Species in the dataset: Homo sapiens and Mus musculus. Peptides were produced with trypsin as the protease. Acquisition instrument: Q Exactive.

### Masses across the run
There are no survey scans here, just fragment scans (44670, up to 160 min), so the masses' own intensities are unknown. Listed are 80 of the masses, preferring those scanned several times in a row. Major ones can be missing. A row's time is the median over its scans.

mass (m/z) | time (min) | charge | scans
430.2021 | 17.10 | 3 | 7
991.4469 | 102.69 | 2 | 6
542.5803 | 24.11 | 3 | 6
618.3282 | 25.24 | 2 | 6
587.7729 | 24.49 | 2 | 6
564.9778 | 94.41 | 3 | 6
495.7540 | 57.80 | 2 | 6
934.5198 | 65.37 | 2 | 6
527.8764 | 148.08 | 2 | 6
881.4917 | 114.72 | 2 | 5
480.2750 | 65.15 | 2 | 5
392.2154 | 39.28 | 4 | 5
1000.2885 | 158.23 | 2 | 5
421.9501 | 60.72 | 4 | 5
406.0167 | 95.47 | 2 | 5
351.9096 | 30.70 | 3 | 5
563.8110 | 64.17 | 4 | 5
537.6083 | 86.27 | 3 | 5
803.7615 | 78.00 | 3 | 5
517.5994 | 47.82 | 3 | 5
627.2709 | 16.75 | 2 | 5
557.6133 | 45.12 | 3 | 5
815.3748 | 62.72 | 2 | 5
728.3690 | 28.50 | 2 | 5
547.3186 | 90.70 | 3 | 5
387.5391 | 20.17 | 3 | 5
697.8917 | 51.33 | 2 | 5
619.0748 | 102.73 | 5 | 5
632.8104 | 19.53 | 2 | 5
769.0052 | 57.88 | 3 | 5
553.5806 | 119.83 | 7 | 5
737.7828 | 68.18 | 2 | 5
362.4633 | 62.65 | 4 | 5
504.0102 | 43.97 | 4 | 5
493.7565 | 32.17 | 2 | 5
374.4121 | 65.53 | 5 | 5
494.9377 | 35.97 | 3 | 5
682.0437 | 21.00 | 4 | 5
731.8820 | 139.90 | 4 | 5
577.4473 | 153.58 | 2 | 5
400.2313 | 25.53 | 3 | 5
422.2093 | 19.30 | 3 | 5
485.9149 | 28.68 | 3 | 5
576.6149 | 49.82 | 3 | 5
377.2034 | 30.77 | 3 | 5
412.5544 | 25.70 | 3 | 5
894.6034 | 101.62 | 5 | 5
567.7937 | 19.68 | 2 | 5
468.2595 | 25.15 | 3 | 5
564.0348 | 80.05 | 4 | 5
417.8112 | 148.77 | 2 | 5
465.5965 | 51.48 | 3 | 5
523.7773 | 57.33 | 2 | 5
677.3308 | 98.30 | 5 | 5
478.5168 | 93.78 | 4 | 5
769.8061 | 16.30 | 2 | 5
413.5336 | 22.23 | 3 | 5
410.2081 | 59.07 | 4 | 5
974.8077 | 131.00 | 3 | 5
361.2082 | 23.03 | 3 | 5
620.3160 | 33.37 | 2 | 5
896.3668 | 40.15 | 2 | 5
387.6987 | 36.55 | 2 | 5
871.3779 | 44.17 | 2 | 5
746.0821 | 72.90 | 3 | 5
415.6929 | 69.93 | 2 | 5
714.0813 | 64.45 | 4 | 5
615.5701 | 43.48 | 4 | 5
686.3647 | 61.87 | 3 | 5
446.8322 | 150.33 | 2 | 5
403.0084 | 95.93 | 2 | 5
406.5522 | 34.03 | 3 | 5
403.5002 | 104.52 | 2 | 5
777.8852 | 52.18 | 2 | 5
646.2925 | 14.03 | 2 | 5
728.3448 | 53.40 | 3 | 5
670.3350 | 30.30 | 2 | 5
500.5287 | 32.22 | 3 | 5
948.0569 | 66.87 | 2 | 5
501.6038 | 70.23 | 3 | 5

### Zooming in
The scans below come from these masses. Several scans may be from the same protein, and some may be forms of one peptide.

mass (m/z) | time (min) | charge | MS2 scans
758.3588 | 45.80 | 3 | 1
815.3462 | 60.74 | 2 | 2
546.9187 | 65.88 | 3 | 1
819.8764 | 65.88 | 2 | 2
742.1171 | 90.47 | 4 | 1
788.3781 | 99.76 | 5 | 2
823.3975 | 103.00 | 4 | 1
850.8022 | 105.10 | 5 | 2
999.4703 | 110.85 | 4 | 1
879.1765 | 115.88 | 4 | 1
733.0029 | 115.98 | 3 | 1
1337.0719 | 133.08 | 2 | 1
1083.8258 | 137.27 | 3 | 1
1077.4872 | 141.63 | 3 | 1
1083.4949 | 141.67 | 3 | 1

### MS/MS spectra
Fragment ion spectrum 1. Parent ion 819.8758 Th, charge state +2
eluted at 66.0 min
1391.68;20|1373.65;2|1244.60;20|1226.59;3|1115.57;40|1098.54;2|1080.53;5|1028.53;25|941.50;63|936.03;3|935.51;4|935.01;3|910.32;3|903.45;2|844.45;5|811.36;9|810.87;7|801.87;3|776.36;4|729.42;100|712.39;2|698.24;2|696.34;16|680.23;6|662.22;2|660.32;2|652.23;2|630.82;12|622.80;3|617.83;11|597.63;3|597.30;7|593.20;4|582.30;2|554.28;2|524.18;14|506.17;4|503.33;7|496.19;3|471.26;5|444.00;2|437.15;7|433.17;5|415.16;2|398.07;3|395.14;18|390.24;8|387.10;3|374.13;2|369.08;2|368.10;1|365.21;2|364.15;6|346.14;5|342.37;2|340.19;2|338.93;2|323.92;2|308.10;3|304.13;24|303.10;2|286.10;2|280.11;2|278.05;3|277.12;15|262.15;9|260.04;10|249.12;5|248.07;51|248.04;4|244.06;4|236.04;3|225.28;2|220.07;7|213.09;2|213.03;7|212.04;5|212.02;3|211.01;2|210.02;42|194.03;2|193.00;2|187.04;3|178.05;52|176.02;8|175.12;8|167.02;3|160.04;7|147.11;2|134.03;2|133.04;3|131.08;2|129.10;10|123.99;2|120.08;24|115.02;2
Matched peaks: y1 = 175.12; y2 = 262.15; y3 = 390.24; y4 = 503.33; y6 = 729.42; y7 = 844.45; y8 = 941.50; y8++ = 471.26; y9 = 1028.53; y10 = 1115.57; y11 = 1244.60; y11++ = 622.80; y12 = 1391.68; y12++ = 696.34; y13++ = 776.36; b2 = 248.07; b3 = 395.14; b4 = 524.18; b6 = 698.24; b8 = 910.32; y6-NH3 = 712.39; y10-NH3 = 1098.54; y11-H2O = 1226.59; y12-H2O = 1373.65; b4-H2O = 506.17; b5-H2O = 593.20; b6-H2O = 680.23; a2 = 220.07; a4 = 496.19; parent-H2O++ = 810.87; parent-NH3++ = 811.36; internal PD = 213.09; internal FE-CO = 249.12; internal FE = 277.12; internal C[Carbamidomethyl]F-CO = 280.11; internal C[Carbamidomethyl]F = 308.10; internal PEL = 340.19; internal FES-H2O = 346.14; internal FES = 364.15; internal C[Carbamidomethyl]FE = 437.15; F immonium = 120.08; C(cam) immonium = 133.04
Best match: SC[Carbamidomethyl]FESSPDPELKSR [0.99]

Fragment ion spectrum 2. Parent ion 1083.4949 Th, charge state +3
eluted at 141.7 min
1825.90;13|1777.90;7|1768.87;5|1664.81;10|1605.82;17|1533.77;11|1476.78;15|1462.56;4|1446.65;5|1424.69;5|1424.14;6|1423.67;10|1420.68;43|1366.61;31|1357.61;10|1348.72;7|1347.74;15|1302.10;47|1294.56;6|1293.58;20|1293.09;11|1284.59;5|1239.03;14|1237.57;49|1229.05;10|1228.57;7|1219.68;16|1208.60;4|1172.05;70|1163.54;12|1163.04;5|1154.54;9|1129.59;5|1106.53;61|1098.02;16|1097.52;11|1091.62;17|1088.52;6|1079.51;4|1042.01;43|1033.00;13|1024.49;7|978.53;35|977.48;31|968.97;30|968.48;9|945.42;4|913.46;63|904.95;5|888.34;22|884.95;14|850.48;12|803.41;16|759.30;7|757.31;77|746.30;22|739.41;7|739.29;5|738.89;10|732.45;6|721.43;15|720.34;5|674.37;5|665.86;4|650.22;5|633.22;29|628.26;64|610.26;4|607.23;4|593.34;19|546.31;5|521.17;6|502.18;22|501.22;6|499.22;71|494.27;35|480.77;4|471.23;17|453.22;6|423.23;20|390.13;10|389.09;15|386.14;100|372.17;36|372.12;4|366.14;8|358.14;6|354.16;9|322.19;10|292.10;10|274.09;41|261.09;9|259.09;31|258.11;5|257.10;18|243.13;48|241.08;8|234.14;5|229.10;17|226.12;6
Matched peaks: y2 = 322.19; y3 = 423.23; y4 = 494.27; y5 = 593.34; y6 = 721.43; y7 = 850.48; y8 = 978.53; y9 = 1091.62; y9++ = 546.31; y10 = 1219.68; y11 = 1347.74; y11++ = 674.37; y12 = 1476.78; y12++ = 738.89; y13 = 1605.82; y13++ = 803.41; y14 = 1768.87; y14++ = 884.95; y15 = 1825.90; y15++ = 913.46; y16++ = 977.48; y17++ = 1042.01; y18++ = 1106.53; y19++ = 1172.05; y20++ = 1237.57; y21++ = 1302.10; y22++ = 1366.61; y8-H2O++ = 480.77; y11-NH3++ = 665.86; y15-NH3++ = 904.95; y16-H2O++ = 968.48; y16-NH3++ = 968.97; y17-H2O++ = 1033.00; y18-H2O++ = 1097.52; y18-NH3++ = 1098.02; y19-H2O++ = 1163.04; y19-NH3++ = 1163.54; y20-H2O++ = 1228.57; y20-NH3++ = 1229.05; y21-H2O++ = 1293.09; y21-NH3++ = 1293.58; y22-H2O++ = 1357.61; b12-NH3 = 1462.56; internal EE-H2O = 241.08; internal LE = 243.13; internal EQ = 258.11; internal EE = 259.09; internal EM = 261.09; internal ELE-H2O = 354.16; internal EEM-H2O = 372.12; internal ELE = 372.17; internal EEM = 390.13; internal ELEE = 501.22; internal EEMM = 521.17
Best match: C[Carbamidomethyl]LELEEMMEEQGYEEQQIQEKVATFR selected as M+1 [0.99]

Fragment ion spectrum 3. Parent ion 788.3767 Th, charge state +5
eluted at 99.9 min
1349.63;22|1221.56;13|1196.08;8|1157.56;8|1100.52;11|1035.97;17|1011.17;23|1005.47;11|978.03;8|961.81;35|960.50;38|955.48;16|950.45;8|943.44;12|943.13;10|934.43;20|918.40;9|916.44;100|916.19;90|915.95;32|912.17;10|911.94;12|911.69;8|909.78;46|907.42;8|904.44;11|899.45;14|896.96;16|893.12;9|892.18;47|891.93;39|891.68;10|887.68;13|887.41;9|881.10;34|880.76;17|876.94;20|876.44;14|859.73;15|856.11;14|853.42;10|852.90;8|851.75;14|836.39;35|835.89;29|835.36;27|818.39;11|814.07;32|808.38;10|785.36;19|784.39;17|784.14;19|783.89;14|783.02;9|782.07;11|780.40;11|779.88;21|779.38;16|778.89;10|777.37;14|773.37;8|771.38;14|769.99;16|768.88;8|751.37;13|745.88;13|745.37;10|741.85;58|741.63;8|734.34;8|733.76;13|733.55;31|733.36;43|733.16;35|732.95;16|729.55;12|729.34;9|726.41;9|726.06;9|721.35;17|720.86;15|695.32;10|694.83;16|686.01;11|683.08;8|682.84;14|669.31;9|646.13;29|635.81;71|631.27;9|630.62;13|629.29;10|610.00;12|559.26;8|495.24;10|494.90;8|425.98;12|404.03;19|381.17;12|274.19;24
Matched peaks: y2 = 274.19; y11++ = 635.81; y13++ = 741.85; y13+++ = 494.90; y14++ = 785.36; y15++ = 835.89; y17++ = 943.44; y17+++ = 629.29; y19++ = 1035.97; y21+++ = 771.38; y22+++ = 814.07; y23+++ = 851.75; y24+++ = 880.76; y25+++ = 909.78; y27+++ = 961.81; y34^5 = 732.95; b35+++ = 1221.56; y17-H2O++ = 934.43; parent-H2O^5 = 784.39; internal PPGE = 381.17; internal PPGESY = 631.27; y13+++ iso1 = 495.24; y34^5 iso1 = 733.16; y34^5 iso2 = 733.36; y34^5 iso3 = 733.55; y15++ iso1 = 836.39
Best match: SSTPPGESYFGVSSLQLKGQSQTSPDHRSDTSSPEVR selected as M+2 [0.50]; or SSTPPGESYFGVSSLQ[Deamidated]LKGQSQTSPDHRSDTSSPEVR selected as M+1 [0.35]; or SSTPPGESYFGVSSLQLKGQ[Deamidated]SQTSPDHRSDTSSPEVR selected as M+1 [0.05]
A deamidated peptide is hard to tell from a heavier isotope of the unmodified one.

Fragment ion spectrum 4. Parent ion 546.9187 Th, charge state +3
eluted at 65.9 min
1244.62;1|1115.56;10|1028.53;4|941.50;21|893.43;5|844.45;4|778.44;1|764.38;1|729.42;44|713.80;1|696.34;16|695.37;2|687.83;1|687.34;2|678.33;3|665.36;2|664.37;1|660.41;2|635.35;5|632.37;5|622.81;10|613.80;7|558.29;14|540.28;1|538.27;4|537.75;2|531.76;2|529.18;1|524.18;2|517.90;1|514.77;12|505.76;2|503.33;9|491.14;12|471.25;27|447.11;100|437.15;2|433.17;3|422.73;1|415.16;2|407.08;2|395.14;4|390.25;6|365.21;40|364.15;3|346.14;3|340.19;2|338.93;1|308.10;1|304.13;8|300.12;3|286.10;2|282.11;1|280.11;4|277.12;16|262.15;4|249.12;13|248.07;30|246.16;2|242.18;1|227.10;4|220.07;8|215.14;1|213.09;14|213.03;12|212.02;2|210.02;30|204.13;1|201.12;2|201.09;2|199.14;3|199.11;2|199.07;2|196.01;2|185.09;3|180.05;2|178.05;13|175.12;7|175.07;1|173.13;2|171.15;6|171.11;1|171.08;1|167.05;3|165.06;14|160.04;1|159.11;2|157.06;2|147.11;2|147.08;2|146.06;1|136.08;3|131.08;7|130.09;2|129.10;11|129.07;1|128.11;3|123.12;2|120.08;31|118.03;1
Same neutral mass as scan 1, in a different charge state and at about the same time. The peaks in common include scan 1's y7, y8, y8++, y9, y10, y11, y11++ and y12++.
Matched peaks: y1 = 175.12; y2 = 262.15; y3 = 390.25; y4 = 503.33; y5 = 632.37; y6 = 729.42; y6++ = 365.21; y7 = 844.45; y7++ = 422.73; y8 = 941.50; y8++ = 471.25; y9 = 1028.53; y9++ = 514.77; y10 = 1115.56; y10++ = 558.29; y11 = 1244.62; y11++ = 622.81; y12++ = 696.34; b2 = 248.07; b3 = 395.14; b4 = 524.18; y9-H2O++ = 505.76; y11-H2O++ = 613.80; y12-H2O++ = 687.34; y12-NH3++ = 687.83; a2 = 220.07; internal SS-CO = 147.08; internal SS-H2O = 157.06; internal SS = 175.07; internal SP = 185.09; internal PE-CO = 199.11; internal PD = 213.09; internal PE = 227.10; internal LK = 242.18; internal FE-CO = 249.12; internal FE = 277.12; internal C[Carbamidomethyl]F-CO = 280.11; internal SPD-H2O = 282.11; internal SPD = 300.12; internal C[Carbamidomethyl]F = 308.10; internal PEL = 340.19; internal FES-H2O = 346.14; internal FES = 364.15; internal C[Carbamidomethyl]FE = 437.15; F immonium = 120.08
Best match: SC[Carbamidomethyl]FESSPDPELKSR [0.99]

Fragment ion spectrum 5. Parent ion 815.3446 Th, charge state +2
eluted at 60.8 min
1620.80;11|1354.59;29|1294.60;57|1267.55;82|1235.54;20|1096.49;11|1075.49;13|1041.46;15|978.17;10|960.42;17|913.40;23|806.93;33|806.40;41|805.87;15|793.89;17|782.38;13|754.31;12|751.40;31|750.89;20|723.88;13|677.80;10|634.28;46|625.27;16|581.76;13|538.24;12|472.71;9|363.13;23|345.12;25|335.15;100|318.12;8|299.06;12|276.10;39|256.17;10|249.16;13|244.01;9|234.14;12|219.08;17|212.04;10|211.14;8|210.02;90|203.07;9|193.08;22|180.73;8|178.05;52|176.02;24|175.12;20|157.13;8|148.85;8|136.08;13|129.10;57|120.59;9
Matched peaks: y2 = 193.08; y8 = 913.40; y9 = 1041.46; y11 = 1267.55; y11++ = 634.28; y12 = 1354.59; y12++ = 677.80; b3 = 276.10; b4 = 363.13; b9 = 960.42; b11 = 1235.54; y11-H2O++ = 625.27; b4-H2O = 345.12; b14-NH3++ = 754.31
Best match: SGMSPEQSRFQSDSS [0.99]

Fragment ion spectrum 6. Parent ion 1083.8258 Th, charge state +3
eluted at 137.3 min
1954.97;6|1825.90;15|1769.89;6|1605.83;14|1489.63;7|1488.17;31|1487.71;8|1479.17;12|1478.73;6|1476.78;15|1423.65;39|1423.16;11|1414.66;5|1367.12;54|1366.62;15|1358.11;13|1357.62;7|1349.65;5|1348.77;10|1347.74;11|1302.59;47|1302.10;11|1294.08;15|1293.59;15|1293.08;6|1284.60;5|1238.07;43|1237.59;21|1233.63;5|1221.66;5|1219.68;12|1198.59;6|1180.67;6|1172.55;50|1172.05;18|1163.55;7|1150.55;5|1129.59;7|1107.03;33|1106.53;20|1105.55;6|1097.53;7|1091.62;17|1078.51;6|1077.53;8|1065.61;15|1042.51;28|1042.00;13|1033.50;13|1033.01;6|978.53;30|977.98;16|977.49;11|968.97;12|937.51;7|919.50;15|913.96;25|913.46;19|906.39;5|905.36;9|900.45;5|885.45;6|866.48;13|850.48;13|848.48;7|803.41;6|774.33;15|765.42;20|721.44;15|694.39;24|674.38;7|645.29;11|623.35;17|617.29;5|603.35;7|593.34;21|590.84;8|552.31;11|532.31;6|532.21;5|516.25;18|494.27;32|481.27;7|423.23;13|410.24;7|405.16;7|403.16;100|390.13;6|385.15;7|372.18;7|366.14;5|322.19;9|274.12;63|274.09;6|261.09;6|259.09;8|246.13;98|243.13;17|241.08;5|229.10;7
Matched peaks: y2 = 322.19; y3 = 423.23; y4 = 494.27; y5 = 593.34; y6 = 721.44; y7 = 850.48; y8 = 978.53; y9 = 1091.62; y10 = 1219.68; y11 = 1347.74; y11++ = 674.38; y12 = 1476.78; y13 = 1605.83; y13++ = 803.41; y15 = 1825.90; y15++ = 913.46; y16++ = 977.49; y17++ = 1042.00; y18++ = 1106.53; y19++ = 1172.05; y20++ = 1237.59; y21++ = 1302.10; y22++ = 1366.62; y23++ = 1423.16; b2 = 274.12; b3 = 403.16; b4 = 516.25; b5 = 645.29; b6 = 774.33; y16-NH3++ = 968.97; y17-H2O++ = 1033.01; y17-NH3++ = 1033.50; y18-H2O++ = 1097.53; y19-NH3++ = 1163.55; y21-H2O++ = 1293.08; y21-NH3++ = 1293.59; y22-H2O++ = 1357.62; y22-NH3++ = 1358.11; y24-NH3++ = 1479.17; b3-H2O = 385.15; a2 = 246.13; a5 = 617.29; internal EE-H2O = 241.08; internal LE = 243.13; internal EE = 259.09; internal EM = 261.09; internal ELE = 372.18; internal EEM = 390.13; y15++ iso1 = 913.96; y17++ iso1 = 1042.51; y18++ iso1 = 1107.03; y19++ iso1 = 1172.55; y21++ iso1 = 1302.59; y22++ iso1 = 1367.12; y23++ iso1 = 1423.65
Best match: C[Carbamidomethyl]LELEEMMEEQGYEEQQIQEKVATFR selected as M+2 [0.65]; or C[Carbamidomethyl]LELEEMMEEQ[Deamidated]GYEEQQIQEKVATFR selected as M+1 [0.30]
A deamidated peptide is hard to tell from a heavier isotope of the unmodified one.

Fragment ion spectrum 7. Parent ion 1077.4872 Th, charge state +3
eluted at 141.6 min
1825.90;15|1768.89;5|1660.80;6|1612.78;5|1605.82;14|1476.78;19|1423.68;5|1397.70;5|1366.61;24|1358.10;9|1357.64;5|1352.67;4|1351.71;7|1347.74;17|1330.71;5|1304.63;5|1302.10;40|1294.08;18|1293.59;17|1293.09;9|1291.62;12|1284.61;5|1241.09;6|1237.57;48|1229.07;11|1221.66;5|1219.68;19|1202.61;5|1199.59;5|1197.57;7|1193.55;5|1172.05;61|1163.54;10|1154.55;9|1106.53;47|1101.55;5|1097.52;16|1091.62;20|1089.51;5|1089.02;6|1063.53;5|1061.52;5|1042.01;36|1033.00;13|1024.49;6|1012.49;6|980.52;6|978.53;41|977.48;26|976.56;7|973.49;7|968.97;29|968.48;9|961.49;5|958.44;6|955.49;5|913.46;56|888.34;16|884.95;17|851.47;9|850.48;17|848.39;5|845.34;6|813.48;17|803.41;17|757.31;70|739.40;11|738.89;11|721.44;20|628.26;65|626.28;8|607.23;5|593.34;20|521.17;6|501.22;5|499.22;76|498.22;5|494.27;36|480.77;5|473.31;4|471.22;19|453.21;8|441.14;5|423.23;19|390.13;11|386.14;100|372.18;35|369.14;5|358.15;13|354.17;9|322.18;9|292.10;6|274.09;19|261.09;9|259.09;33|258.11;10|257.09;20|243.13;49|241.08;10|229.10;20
Matched peaks: y2 = 322.18; y3 = 423.23; y4 = 494.27; y5 = 593.34; y6 = 721.44; y7 = 850.48; y8 = 978.53; y9 = 1091.62; y10 = 1219.68; y11 = 1347.74; y12 = 1476.78; y12++ = 738.89; y13 = 1605.82; y13++ = 803.41; y14 = 1768.89; y14++ = 884.95; y15 = 1825.90; y15++ = 913.46; y16++ = 977.48; y17++ = 1042.01; y18++ = 1106.53; y19++ = 1172.05; y20++ = 1237.57; y21++ = 1302.10; y22++ = 1366.61; b2 = 257.09; b3 = 386.14; b4 = 499.22; b5 = 628.26; b6 = 757.31; b7 = 888.34; y8-H2O++ = 480.77; y11-NH3 = 1330.71; y16-H2O++ = 968.48; y16-NH3++ = 968.97; y17-H2O++ = 1033.00; y18-H2O++ = 1097.52; y19-NH3++ = 1163.54; y20-NH3++ = 1229.07; y21-H2O++ = 1293.09; y21-NH3++ = 1293.59; y22-NH3++ = 1358.10; a2 = 229.10; a3 = 358.15; a4 = 471.22; internal EE-H2O = 241.08; internal LE = 243.13; internal EQ = 258.11; internal EE = 259.09; internal EM = 261.09; internal ELE-H2O = 354.17; internal ELE = 372.18; internal EEM = 390.13; internal EEMM = 521.17; y12++ iso1 = 739.40
Best match: C[Pyro-carbamidomethyl]LELEEMMEEQGYEEQQIQEKVATFR [0.75]

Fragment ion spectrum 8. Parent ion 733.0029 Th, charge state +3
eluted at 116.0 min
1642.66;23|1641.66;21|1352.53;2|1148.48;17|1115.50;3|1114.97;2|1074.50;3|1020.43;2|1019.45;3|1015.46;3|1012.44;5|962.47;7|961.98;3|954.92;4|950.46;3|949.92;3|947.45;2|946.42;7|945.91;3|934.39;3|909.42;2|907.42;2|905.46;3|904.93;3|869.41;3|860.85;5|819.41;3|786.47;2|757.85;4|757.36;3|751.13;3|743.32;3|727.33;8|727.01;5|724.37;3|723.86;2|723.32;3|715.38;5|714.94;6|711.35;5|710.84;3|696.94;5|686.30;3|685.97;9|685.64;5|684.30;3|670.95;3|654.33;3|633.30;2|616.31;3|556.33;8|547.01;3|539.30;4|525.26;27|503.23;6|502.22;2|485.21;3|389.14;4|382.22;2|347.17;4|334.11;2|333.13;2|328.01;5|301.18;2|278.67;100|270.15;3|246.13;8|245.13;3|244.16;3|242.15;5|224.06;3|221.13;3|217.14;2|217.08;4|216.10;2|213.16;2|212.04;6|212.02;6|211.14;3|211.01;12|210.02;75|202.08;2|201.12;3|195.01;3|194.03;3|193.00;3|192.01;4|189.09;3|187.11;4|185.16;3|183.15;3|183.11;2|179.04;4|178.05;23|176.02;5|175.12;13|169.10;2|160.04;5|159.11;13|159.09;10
Matched peaks: y1 = 175.12; y4 = 556.33; y4++ = 278.67; y7 = 905.46; y9++ = 525.26; y13++ = 757.36; b4 = 347.17; b9 = 934.39; b11 = 1148.48; b16 = 1641.66; y4-NH3 = 539.30; y4-NH3++ = 270.15; y5-NH3 = 654.33; y15-NH3++ = 860.85; y17-NH3++ = 945.91; y18-NH3++ = 1019.45; internal PQR = 382.22; y13++ iso1 = 757.85; b16 iso1 = 1642.66
Best match: AAFGISDSYVDGSSFDPQRR plus a sodium ion in place of a proton (+21.982 Da), site not determined [0.40]

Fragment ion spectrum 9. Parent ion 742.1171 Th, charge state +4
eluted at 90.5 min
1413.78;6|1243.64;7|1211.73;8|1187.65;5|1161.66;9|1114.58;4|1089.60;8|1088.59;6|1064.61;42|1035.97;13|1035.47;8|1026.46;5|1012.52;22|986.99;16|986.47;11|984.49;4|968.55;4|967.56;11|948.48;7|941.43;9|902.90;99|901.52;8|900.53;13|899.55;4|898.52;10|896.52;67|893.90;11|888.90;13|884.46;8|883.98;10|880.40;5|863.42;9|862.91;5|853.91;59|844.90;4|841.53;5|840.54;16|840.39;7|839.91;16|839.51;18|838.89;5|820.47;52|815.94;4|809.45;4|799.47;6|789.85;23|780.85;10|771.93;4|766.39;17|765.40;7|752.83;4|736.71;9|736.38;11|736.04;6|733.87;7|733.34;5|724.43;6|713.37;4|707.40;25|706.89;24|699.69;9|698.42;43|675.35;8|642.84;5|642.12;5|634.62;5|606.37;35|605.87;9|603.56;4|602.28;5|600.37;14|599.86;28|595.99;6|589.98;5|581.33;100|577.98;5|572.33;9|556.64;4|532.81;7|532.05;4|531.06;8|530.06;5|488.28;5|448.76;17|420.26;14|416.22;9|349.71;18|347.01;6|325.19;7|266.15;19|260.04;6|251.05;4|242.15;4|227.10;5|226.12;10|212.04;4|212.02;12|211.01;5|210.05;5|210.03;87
Matched peaks: y4 = 488.28; y6 = 698.42; y6++ = 349.71; y7 = 799.47; y8 = 896.52; y8++ = 448.76; y9 = 967.56; y10 = 1064.61; y10++ = 532.81; y11 = 1161.66; y11++ = 581.33; b4 = 416.22; b15++ = 789.85; b17++ = 902.90; b18+++ = 634.62; b20++ = 1035.47; y11-H2O++ = 572.33; b8-H3PO4 = 766.39; b15-H2O++ = 780.85; b17-H3PO4++ = 853.91; b17-H2O++ = 893.90; b20-H3PO4++ = 986.47; b20-H2O++ = 1026.46; internal PE = 227.10; internal PPA = 266.15; b20++ iso1 = 1035.97
Best match: SATRPS[Phospho]PSPERSSTGPEPPAPTPLLAER [0.50]; or SATRPSPS[Phospho]PERSSTGPEPPAPTPLLAER [0.30]
The doubt is over which residue is modified.

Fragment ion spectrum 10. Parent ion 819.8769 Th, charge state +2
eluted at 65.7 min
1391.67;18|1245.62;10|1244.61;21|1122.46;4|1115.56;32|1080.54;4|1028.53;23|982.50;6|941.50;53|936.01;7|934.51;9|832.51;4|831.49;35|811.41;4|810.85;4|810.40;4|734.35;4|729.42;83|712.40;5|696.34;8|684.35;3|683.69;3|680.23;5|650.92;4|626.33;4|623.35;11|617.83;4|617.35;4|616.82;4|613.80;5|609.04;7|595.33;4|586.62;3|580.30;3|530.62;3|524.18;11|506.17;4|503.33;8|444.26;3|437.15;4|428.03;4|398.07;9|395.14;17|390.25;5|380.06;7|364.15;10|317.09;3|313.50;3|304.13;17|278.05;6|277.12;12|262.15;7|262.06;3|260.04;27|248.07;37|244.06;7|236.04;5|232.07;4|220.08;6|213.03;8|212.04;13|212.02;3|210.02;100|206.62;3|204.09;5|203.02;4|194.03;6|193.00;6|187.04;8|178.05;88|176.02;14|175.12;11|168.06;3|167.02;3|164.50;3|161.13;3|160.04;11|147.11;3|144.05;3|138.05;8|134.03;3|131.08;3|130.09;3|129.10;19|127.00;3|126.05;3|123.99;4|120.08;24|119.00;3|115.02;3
The same precursor as scan 1 and at about the same time. Shared peaks include that scan's y4, y6, y8, y9, y10, y11, y12 and y12++.
Matched peaks: y1 = 175.12; y2 = 262.15; y3 = 390.25; y4 = 503.33; y6 = 729.42; y8 = 941.50; y9 = 1028.53; y10 = 1115.56; y11 = 1244.61; y12 = 1391.67; y12++ = 696.34; b2 = 248.07; b3 = 395.14; b4 = 524.18; y6-NH3 = 712.40; y11-H2O++ = 613.80; b4-H2O = 506.17; b6-H2O = 680.23; a2 = 220.08; internal FES = 364.15; internal C[Carbamidomethyl]FE = 437.15; F immonium = 120.08
Best match: SC[Carbamidomethyl]FESSPDPELKSR [0.99]

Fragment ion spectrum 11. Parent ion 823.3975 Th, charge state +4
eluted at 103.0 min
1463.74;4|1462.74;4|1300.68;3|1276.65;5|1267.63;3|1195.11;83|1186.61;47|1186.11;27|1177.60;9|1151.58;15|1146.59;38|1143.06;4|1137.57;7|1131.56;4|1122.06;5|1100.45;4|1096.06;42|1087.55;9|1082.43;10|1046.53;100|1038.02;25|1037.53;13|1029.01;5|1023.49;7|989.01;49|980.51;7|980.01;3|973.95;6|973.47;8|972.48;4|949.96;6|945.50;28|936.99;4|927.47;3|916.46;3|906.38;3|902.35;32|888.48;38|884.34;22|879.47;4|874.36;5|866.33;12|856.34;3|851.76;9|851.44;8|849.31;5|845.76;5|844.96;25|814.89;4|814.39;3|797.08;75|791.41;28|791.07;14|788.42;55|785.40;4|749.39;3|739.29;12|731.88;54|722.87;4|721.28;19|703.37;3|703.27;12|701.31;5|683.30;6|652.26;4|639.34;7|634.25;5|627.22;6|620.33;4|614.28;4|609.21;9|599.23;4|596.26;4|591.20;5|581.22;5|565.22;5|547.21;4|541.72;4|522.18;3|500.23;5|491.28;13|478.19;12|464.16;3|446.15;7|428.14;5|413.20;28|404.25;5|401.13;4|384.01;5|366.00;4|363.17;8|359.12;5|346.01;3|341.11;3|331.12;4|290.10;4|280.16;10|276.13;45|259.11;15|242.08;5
Matched peaks: y3 = 404.25; y4 = 491.28; y5 = 620.33; y11++ = 639.34; y12++ = 703.37; y13 = 1462.74; y13++ = 731.88; y14++ = 788.42; y15++ = 844.96; y16++ = 888.48; y17++ = 945.50; y18++ = 989.01; y19++ = 1046.53; y20++ = 1096.06; y21++ = 1146.59; y22++ = 1195.11; y22+++ = 797.08; y23++ = 1276.65; y23+++ = 851.44; b2 = 276.13; b3 = 363.17; b4 = 478.19; b5 = 565.22; b6 = 652.26; b7 = 739.29; b8 = 902.35; b10 = 1100.45; y13-H2O++ = 722.87; y16-H2O++ = 879.47; y17-NH3++ = 936.99; y18-H2O++ = 980.01; y18-NH3++ = 980.51; y19-H2O++ = 1037.53; y19-NH3++ = 1038.02; y20-NH3++ = 1087.55; y21-H2O++ = 1137.57; y22-H2O++ = 1186.11; y22-NH3++ = 1186.61; y23-H2O++ = 1267.63; b2-NH3 = 259.11; b5-H2O = 547.21; b6-H2O = 634.25; b7-H2O = 721.28; b8-H2O = 884.34; b10-H2O = 1082.43; a8 = 874.36; internal SDS = 290.10; internal QSD = 331.12; internal PTVD = 413.20; internal PTVDS = 500.23; internal PTVDSN = 614.28; y13 iso1 = 1463.74
Best match: FQSDSSSYPTVDSNSLLGQSRLETAESKEK [0.99]

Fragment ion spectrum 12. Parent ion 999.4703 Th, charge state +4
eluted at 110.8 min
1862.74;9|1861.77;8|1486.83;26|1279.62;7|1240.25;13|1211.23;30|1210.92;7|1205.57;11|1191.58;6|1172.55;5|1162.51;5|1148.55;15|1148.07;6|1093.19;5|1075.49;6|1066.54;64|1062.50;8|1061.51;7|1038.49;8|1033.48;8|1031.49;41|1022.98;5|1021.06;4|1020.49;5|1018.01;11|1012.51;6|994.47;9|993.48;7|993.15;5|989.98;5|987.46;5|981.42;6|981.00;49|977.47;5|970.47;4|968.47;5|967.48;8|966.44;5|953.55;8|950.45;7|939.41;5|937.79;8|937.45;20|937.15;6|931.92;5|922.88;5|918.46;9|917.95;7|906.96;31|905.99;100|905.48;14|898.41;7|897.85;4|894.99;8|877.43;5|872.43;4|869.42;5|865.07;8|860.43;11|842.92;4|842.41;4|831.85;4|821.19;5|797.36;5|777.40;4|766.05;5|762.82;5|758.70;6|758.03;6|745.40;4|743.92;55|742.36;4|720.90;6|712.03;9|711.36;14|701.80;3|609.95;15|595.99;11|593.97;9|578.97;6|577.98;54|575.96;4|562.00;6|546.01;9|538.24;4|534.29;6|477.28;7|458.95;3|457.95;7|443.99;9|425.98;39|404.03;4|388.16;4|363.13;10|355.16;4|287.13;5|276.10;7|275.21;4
Matched peaks: y7 = 777.40; y16++ = 860.43; y17++ = 917.95; y18++ = 967.48; y19++ = 1018.01; y20++ = 1066.54; y20+++ = 711.36; y21++ = 1148.07; y22++ = 1191.58; y33+++ = 1210.92; b3 = 276.10; b4 = 363.13; b14++ = 762.82; b17 = 1861.77; b17-NH3++ = 922.88; parent-H2O++++ = 994.47
Best match: SGMSPEQSRFQSDSSSYPTVDSNSLLGQSRLETAESK selected as M+2 [0.90]

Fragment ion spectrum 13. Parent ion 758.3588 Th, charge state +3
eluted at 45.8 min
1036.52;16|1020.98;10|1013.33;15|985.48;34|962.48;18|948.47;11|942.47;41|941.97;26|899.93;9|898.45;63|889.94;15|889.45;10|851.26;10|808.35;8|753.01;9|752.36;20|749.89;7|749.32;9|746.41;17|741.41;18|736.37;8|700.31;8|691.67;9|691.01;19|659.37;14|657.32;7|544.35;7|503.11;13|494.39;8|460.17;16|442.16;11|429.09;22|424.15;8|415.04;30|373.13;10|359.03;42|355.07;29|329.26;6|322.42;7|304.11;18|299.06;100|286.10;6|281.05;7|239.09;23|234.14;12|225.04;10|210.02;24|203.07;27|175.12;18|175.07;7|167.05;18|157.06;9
Matched peaks: y2 = 234.14; y6 = 659.37; y7 = 746.41; y9 = 962.48; y16++ = 898.45; y17++ = 941.97; y18++ = 985.48; b2 = 203.07; b3 = 304.11; y16-H2O++ = 889.45; y16-NH3++ = 889.94; b3-H2O = 286.10; b4-H2O = 373.13; b5-H2O = 460.17; a2 = 175.07; parent-H2O+++ = 752.36; y17++ iso1 = 942.47
Best match: SDTSSPEVRQSHSESPSLQSK [0.90]

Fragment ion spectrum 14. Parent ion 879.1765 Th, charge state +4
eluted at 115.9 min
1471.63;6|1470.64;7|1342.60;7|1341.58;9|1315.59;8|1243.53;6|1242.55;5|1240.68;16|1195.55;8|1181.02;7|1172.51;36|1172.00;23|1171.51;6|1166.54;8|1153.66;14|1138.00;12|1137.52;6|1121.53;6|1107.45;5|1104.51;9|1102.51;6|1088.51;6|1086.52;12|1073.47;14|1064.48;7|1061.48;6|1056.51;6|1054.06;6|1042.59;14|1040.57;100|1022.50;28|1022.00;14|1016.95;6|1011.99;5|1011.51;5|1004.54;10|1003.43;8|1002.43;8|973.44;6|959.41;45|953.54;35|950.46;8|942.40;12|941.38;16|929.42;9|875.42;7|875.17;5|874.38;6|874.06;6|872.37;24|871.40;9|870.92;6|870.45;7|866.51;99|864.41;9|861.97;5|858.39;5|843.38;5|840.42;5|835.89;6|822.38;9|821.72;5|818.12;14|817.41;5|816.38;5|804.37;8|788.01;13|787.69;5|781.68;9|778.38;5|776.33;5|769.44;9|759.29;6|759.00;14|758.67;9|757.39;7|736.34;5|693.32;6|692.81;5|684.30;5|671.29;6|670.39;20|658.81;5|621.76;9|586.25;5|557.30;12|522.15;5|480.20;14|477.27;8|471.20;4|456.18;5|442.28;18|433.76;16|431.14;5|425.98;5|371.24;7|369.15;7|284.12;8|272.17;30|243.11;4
Matched peaks: y2 = 272.17; y3 = 371.24; y4 = 442.28; y5 = 557.30; y6 = 670.39; y7 = 769.44; y8 = 866.51; y8++ = 433.76; y9 = 953.54; y9++ = 477.27; y10 = 1040.57; y11 = 1153.66; y12 = 1240.68; b4 = 369.15; b5 = 456.18; b8 = 759.29; b9 = 872.37; b10 = 959.41; b10++ = 480.20; b12++ = 586.25; b13++ = 621.76; b14 = 1341.58; b14++ = 671.29; b15 = 1470.64; b19++ = 929.42; b22++ = 1073.47; b23+++ = 758.67; b24++ = 1181.02; b24+++ = 787.69; b10-H2O = 941.38; b10-H2O++ = 471.20; b22-H2O++ = 1064.48; b24-H2O++ = 1172.00; b24-NH3++ = 1172.51; b27-H2O++ = 1315.59; internal NQ = 243.11; internal PDA = 284.12; b23+++ iso1 = 759.00
Best match: SSGHSSSELSPDAVEKAGMSSNQSISSPVLDAVPR [0.99]

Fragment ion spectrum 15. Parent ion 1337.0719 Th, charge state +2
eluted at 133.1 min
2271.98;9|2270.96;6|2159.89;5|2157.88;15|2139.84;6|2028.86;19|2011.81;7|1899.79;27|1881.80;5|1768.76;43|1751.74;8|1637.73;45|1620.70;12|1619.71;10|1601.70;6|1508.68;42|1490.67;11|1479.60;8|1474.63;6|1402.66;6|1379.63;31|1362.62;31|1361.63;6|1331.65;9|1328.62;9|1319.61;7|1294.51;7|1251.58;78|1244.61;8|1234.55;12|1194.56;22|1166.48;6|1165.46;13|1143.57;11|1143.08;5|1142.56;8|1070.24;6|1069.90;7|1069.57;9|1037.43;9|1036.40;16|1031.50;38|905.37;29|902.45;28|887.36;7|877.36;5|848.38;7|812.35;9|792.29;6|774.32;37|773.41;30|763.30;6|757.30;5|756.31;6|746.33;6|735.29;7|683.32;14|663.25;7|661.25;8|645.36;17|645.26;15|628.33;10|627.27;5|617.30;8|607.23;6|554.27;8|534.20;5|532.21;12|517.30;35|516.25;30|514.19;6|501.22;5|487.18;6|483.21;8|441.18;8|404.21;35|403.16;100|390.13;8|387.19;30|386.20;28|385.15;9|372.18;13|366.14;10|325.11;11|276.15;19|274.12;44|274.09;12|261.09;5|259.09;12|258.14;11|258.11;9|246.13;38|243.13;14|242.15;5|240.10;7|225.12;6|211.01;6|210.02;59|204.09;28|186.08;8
Matched peaks: y2 = 276.15; y3 = 404.21; y4 = 517.30; y5 = 645.36; y6 = 773.41; y7 = 902.45; y8 = 1031.50; y9 = 1194.56; y10 = 1251.58; y11 = 1379.63; y12 = 1508.68; y13 = 1637.73; y14 = 1768.76; y15 = 1899.79; y16 = 2028.86; y17 = 2157.88; y18 = 2270.96; b2 = 274.12; b3 = 403.16; b4 = 516.25; b6 = 774.32; b7 = 905.37; b8 = 1036.40; b9 = 1165.46; b10 = 1294.51; b12 = 1479.60; y2-H2O = 258.14; y3-H2O = 386.20; y3-NH3 = 387.19; y5-NH3 = 628.33; y10-NH3 = 1234.55; y10-H2O++ = 617.30; y11-H2O = 1361.63; y11-NH3 = 1362.62; y12-H2O = 1490.67; y12-NH3++ = 746.33; y13-H2O = 1619.71; y13-NH3 = 1620.70; y14-NH3 = 1751.74; y15-H2O = 1881.80; y16-NH3 = 2011.81; b3-H2O = 385.15; b5-H2O = 627.27; b6-H2O = 756.31; b7-H2O = 887.36; b17-NH3 = 2139.84; a2 = 246.13; internal LE-H2O = 225.12; internal EQ-H2O = 240.10; internal QI = 242.15; internal LE = 243.13; internal EQ = 258.11; internal EE = 259.09; internal EM = 261.09; internal ELE = 372.18; internal EEM = 390.13; internal ELEE = 501.22; y18 iso1 = 2271.98
Best match: C[Carbamidomethyl]LELEEMMEEQGYEEQQIQEK [0.99]

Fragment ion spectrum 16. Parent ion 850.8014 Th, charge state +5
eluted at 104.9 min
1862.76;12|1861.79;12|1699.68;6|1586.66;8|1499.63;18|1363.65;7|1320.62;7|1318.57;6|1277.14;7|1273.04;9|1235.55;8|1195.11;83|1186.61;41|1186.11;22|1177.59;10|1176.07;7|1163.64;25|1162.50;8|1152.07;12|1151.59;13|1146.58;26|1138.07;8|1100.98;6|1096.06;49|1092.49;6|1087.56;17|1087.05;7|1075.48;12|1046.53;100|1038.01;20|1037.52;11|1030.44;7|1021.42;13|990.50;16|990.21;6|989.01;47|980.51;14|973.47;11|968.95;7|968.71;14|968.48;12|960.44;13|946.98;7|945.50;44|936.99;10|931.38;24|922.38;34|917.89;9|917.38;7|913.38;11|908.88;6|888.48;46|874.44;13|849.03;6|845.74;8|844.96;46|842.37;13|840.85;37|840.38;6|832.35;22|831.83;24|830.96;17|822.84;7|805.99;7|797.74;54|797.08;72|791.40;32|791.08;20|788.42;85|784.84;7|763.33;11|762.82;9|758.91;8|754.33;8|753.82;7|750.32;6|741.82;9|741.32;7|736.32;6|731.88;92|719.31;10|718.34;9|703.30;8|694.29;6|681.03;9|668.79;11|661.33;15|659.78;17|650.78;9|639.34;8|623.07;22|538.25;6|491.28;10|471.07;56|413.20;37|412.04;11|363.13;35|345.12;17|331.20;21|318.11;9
Compared with scan 11, the neutral mass is about 959.41 Da heavier. Recurring here: that scan's y16++, y17++, y18++, y19++, y20++, y21++, y22++ and y22+++. Shifted by that mass: scan 11's b2 to 1235.55 (b11 here).
Matched peaks: y4 = 491.28; y11++ = 639.34; y13++ = 731.88; y14++ = 788.42; y15++ = 844.96; y16++ = 888.48; y17++ = 945.50; y18++ = 989.01; y19++ = 1046.53; y20++ = 1096.06; y21++ = 1146.58; y22++ = 1195.11; y22+++ = 797.08; b4 = 363.13; b11 = 1235.55; b13++ = 719.31; b14++ = 762.82; b17++ = 931.38; b19++ = 1030.44; y17-NH3++ = 936.99; y18-NH3++ = 980.51; y19-H2O++ = 1037.52; y19-NH3++ = 1038.01; y20-H2O++ = 1087.05; y20-NH3++ = 1087.56; y21-NH3++ = 1138.07; y22-H2O++ = 1186.11; y22-NH3++ = 1186.61; b4-H2O = 345.12; b14-H2O++ = 753.82; b16-H2O++ = 840.85; b17-H2O++ = 922.38; b19-H2O++ = 1021.42; b24-NH3++ = 1273.04; internal PTVD = 413.20
Best match: SGMSPEQSRFQSDSSSYPTVDSNSLLGQSRLETAESKEK [0.90]

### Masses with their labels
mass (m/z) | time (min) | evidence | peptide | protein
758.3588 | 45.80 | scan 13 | SDTSSPEVRQSHSESPSLQSK | SRRM2
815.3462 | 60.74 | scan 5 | SGMSPEQSRFQSDSS | SRRM2
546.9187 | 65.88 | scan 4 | SC[Carbamidomethyl]FESSPDPELKSR | SRRM2
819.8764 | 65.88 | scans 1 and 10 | SC[Carbamidomethyl]FESSPDPELKSR | SRRM2
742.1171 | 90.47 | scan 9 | SATRPS[Phospho]PSPERSSTGPEPPAPTPLLAER (uncertain) | SRRM2, if the peptide is right
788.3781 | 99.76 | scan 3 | SSTPPGESYFGVSSLQLKGQSQTSPDHRSDTSSPEVR selected as M+2 (uncertain) | SRRM2
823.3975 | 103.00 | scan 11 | FQSDSSSYPTVDSNSLLGQSRLETAESKEK | SRRM2
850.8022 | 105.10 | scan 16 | SGMSPEQSRFQSDSSSYPTVDSNSLLGQSRLETAESKEK | SRRM2
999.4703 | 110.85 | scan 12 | SGMSPEQSRFQSDSSSYPTVDSNSLLGQSRLETAESK selected as M+2 | SRRM2
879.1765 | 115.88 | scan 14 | SSGHSSSELSPDAVEKAGMSSNQSISSPVLDAVPR | SRRM2
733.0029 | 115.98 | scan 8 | AAFGISDSYVDGSSFDPQRR with a sodium ion in place of a proton (+21.982 Da) (unlocalised) (only a guess) | SRRM2, if the peptide is right
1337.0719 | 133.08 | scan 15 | C[Carbamidomethyl]LELEEMMEEQGYEEQQIQEK | SRRM2
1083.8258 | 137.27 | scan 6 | C[Carbamidomethyl]LELEEMMEEQGYEEQQIQEKVATFR selected as M+2 (uncertain) | SRRM2
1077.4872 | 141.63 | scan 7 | C[Pyro-carbamidomethyl]LELEEMMEEQGYEEQQIQEKVATFR (uncertain) | SRRM2, if the peptide is right
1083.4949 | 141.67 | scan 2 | C[Carbamidomethyl]LELEEMMEEQGYEEQQIQEKVATFR selected as M+1 | SRRM2

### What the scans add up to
- Scans 1, 2, 3, 4, 5, 6, 10, 11, 12, 13, 14, 15 and 16: 10 peptides of Serine/arginine repetitive matrix protein 2 (SRRM2, Q9UQ35). These scans cover residues 70-95, 871-884, 1041-1089, 1129-1167 and 1378-1412 of its 2752 residues. Scans 7, 8 and 9 may belong here too.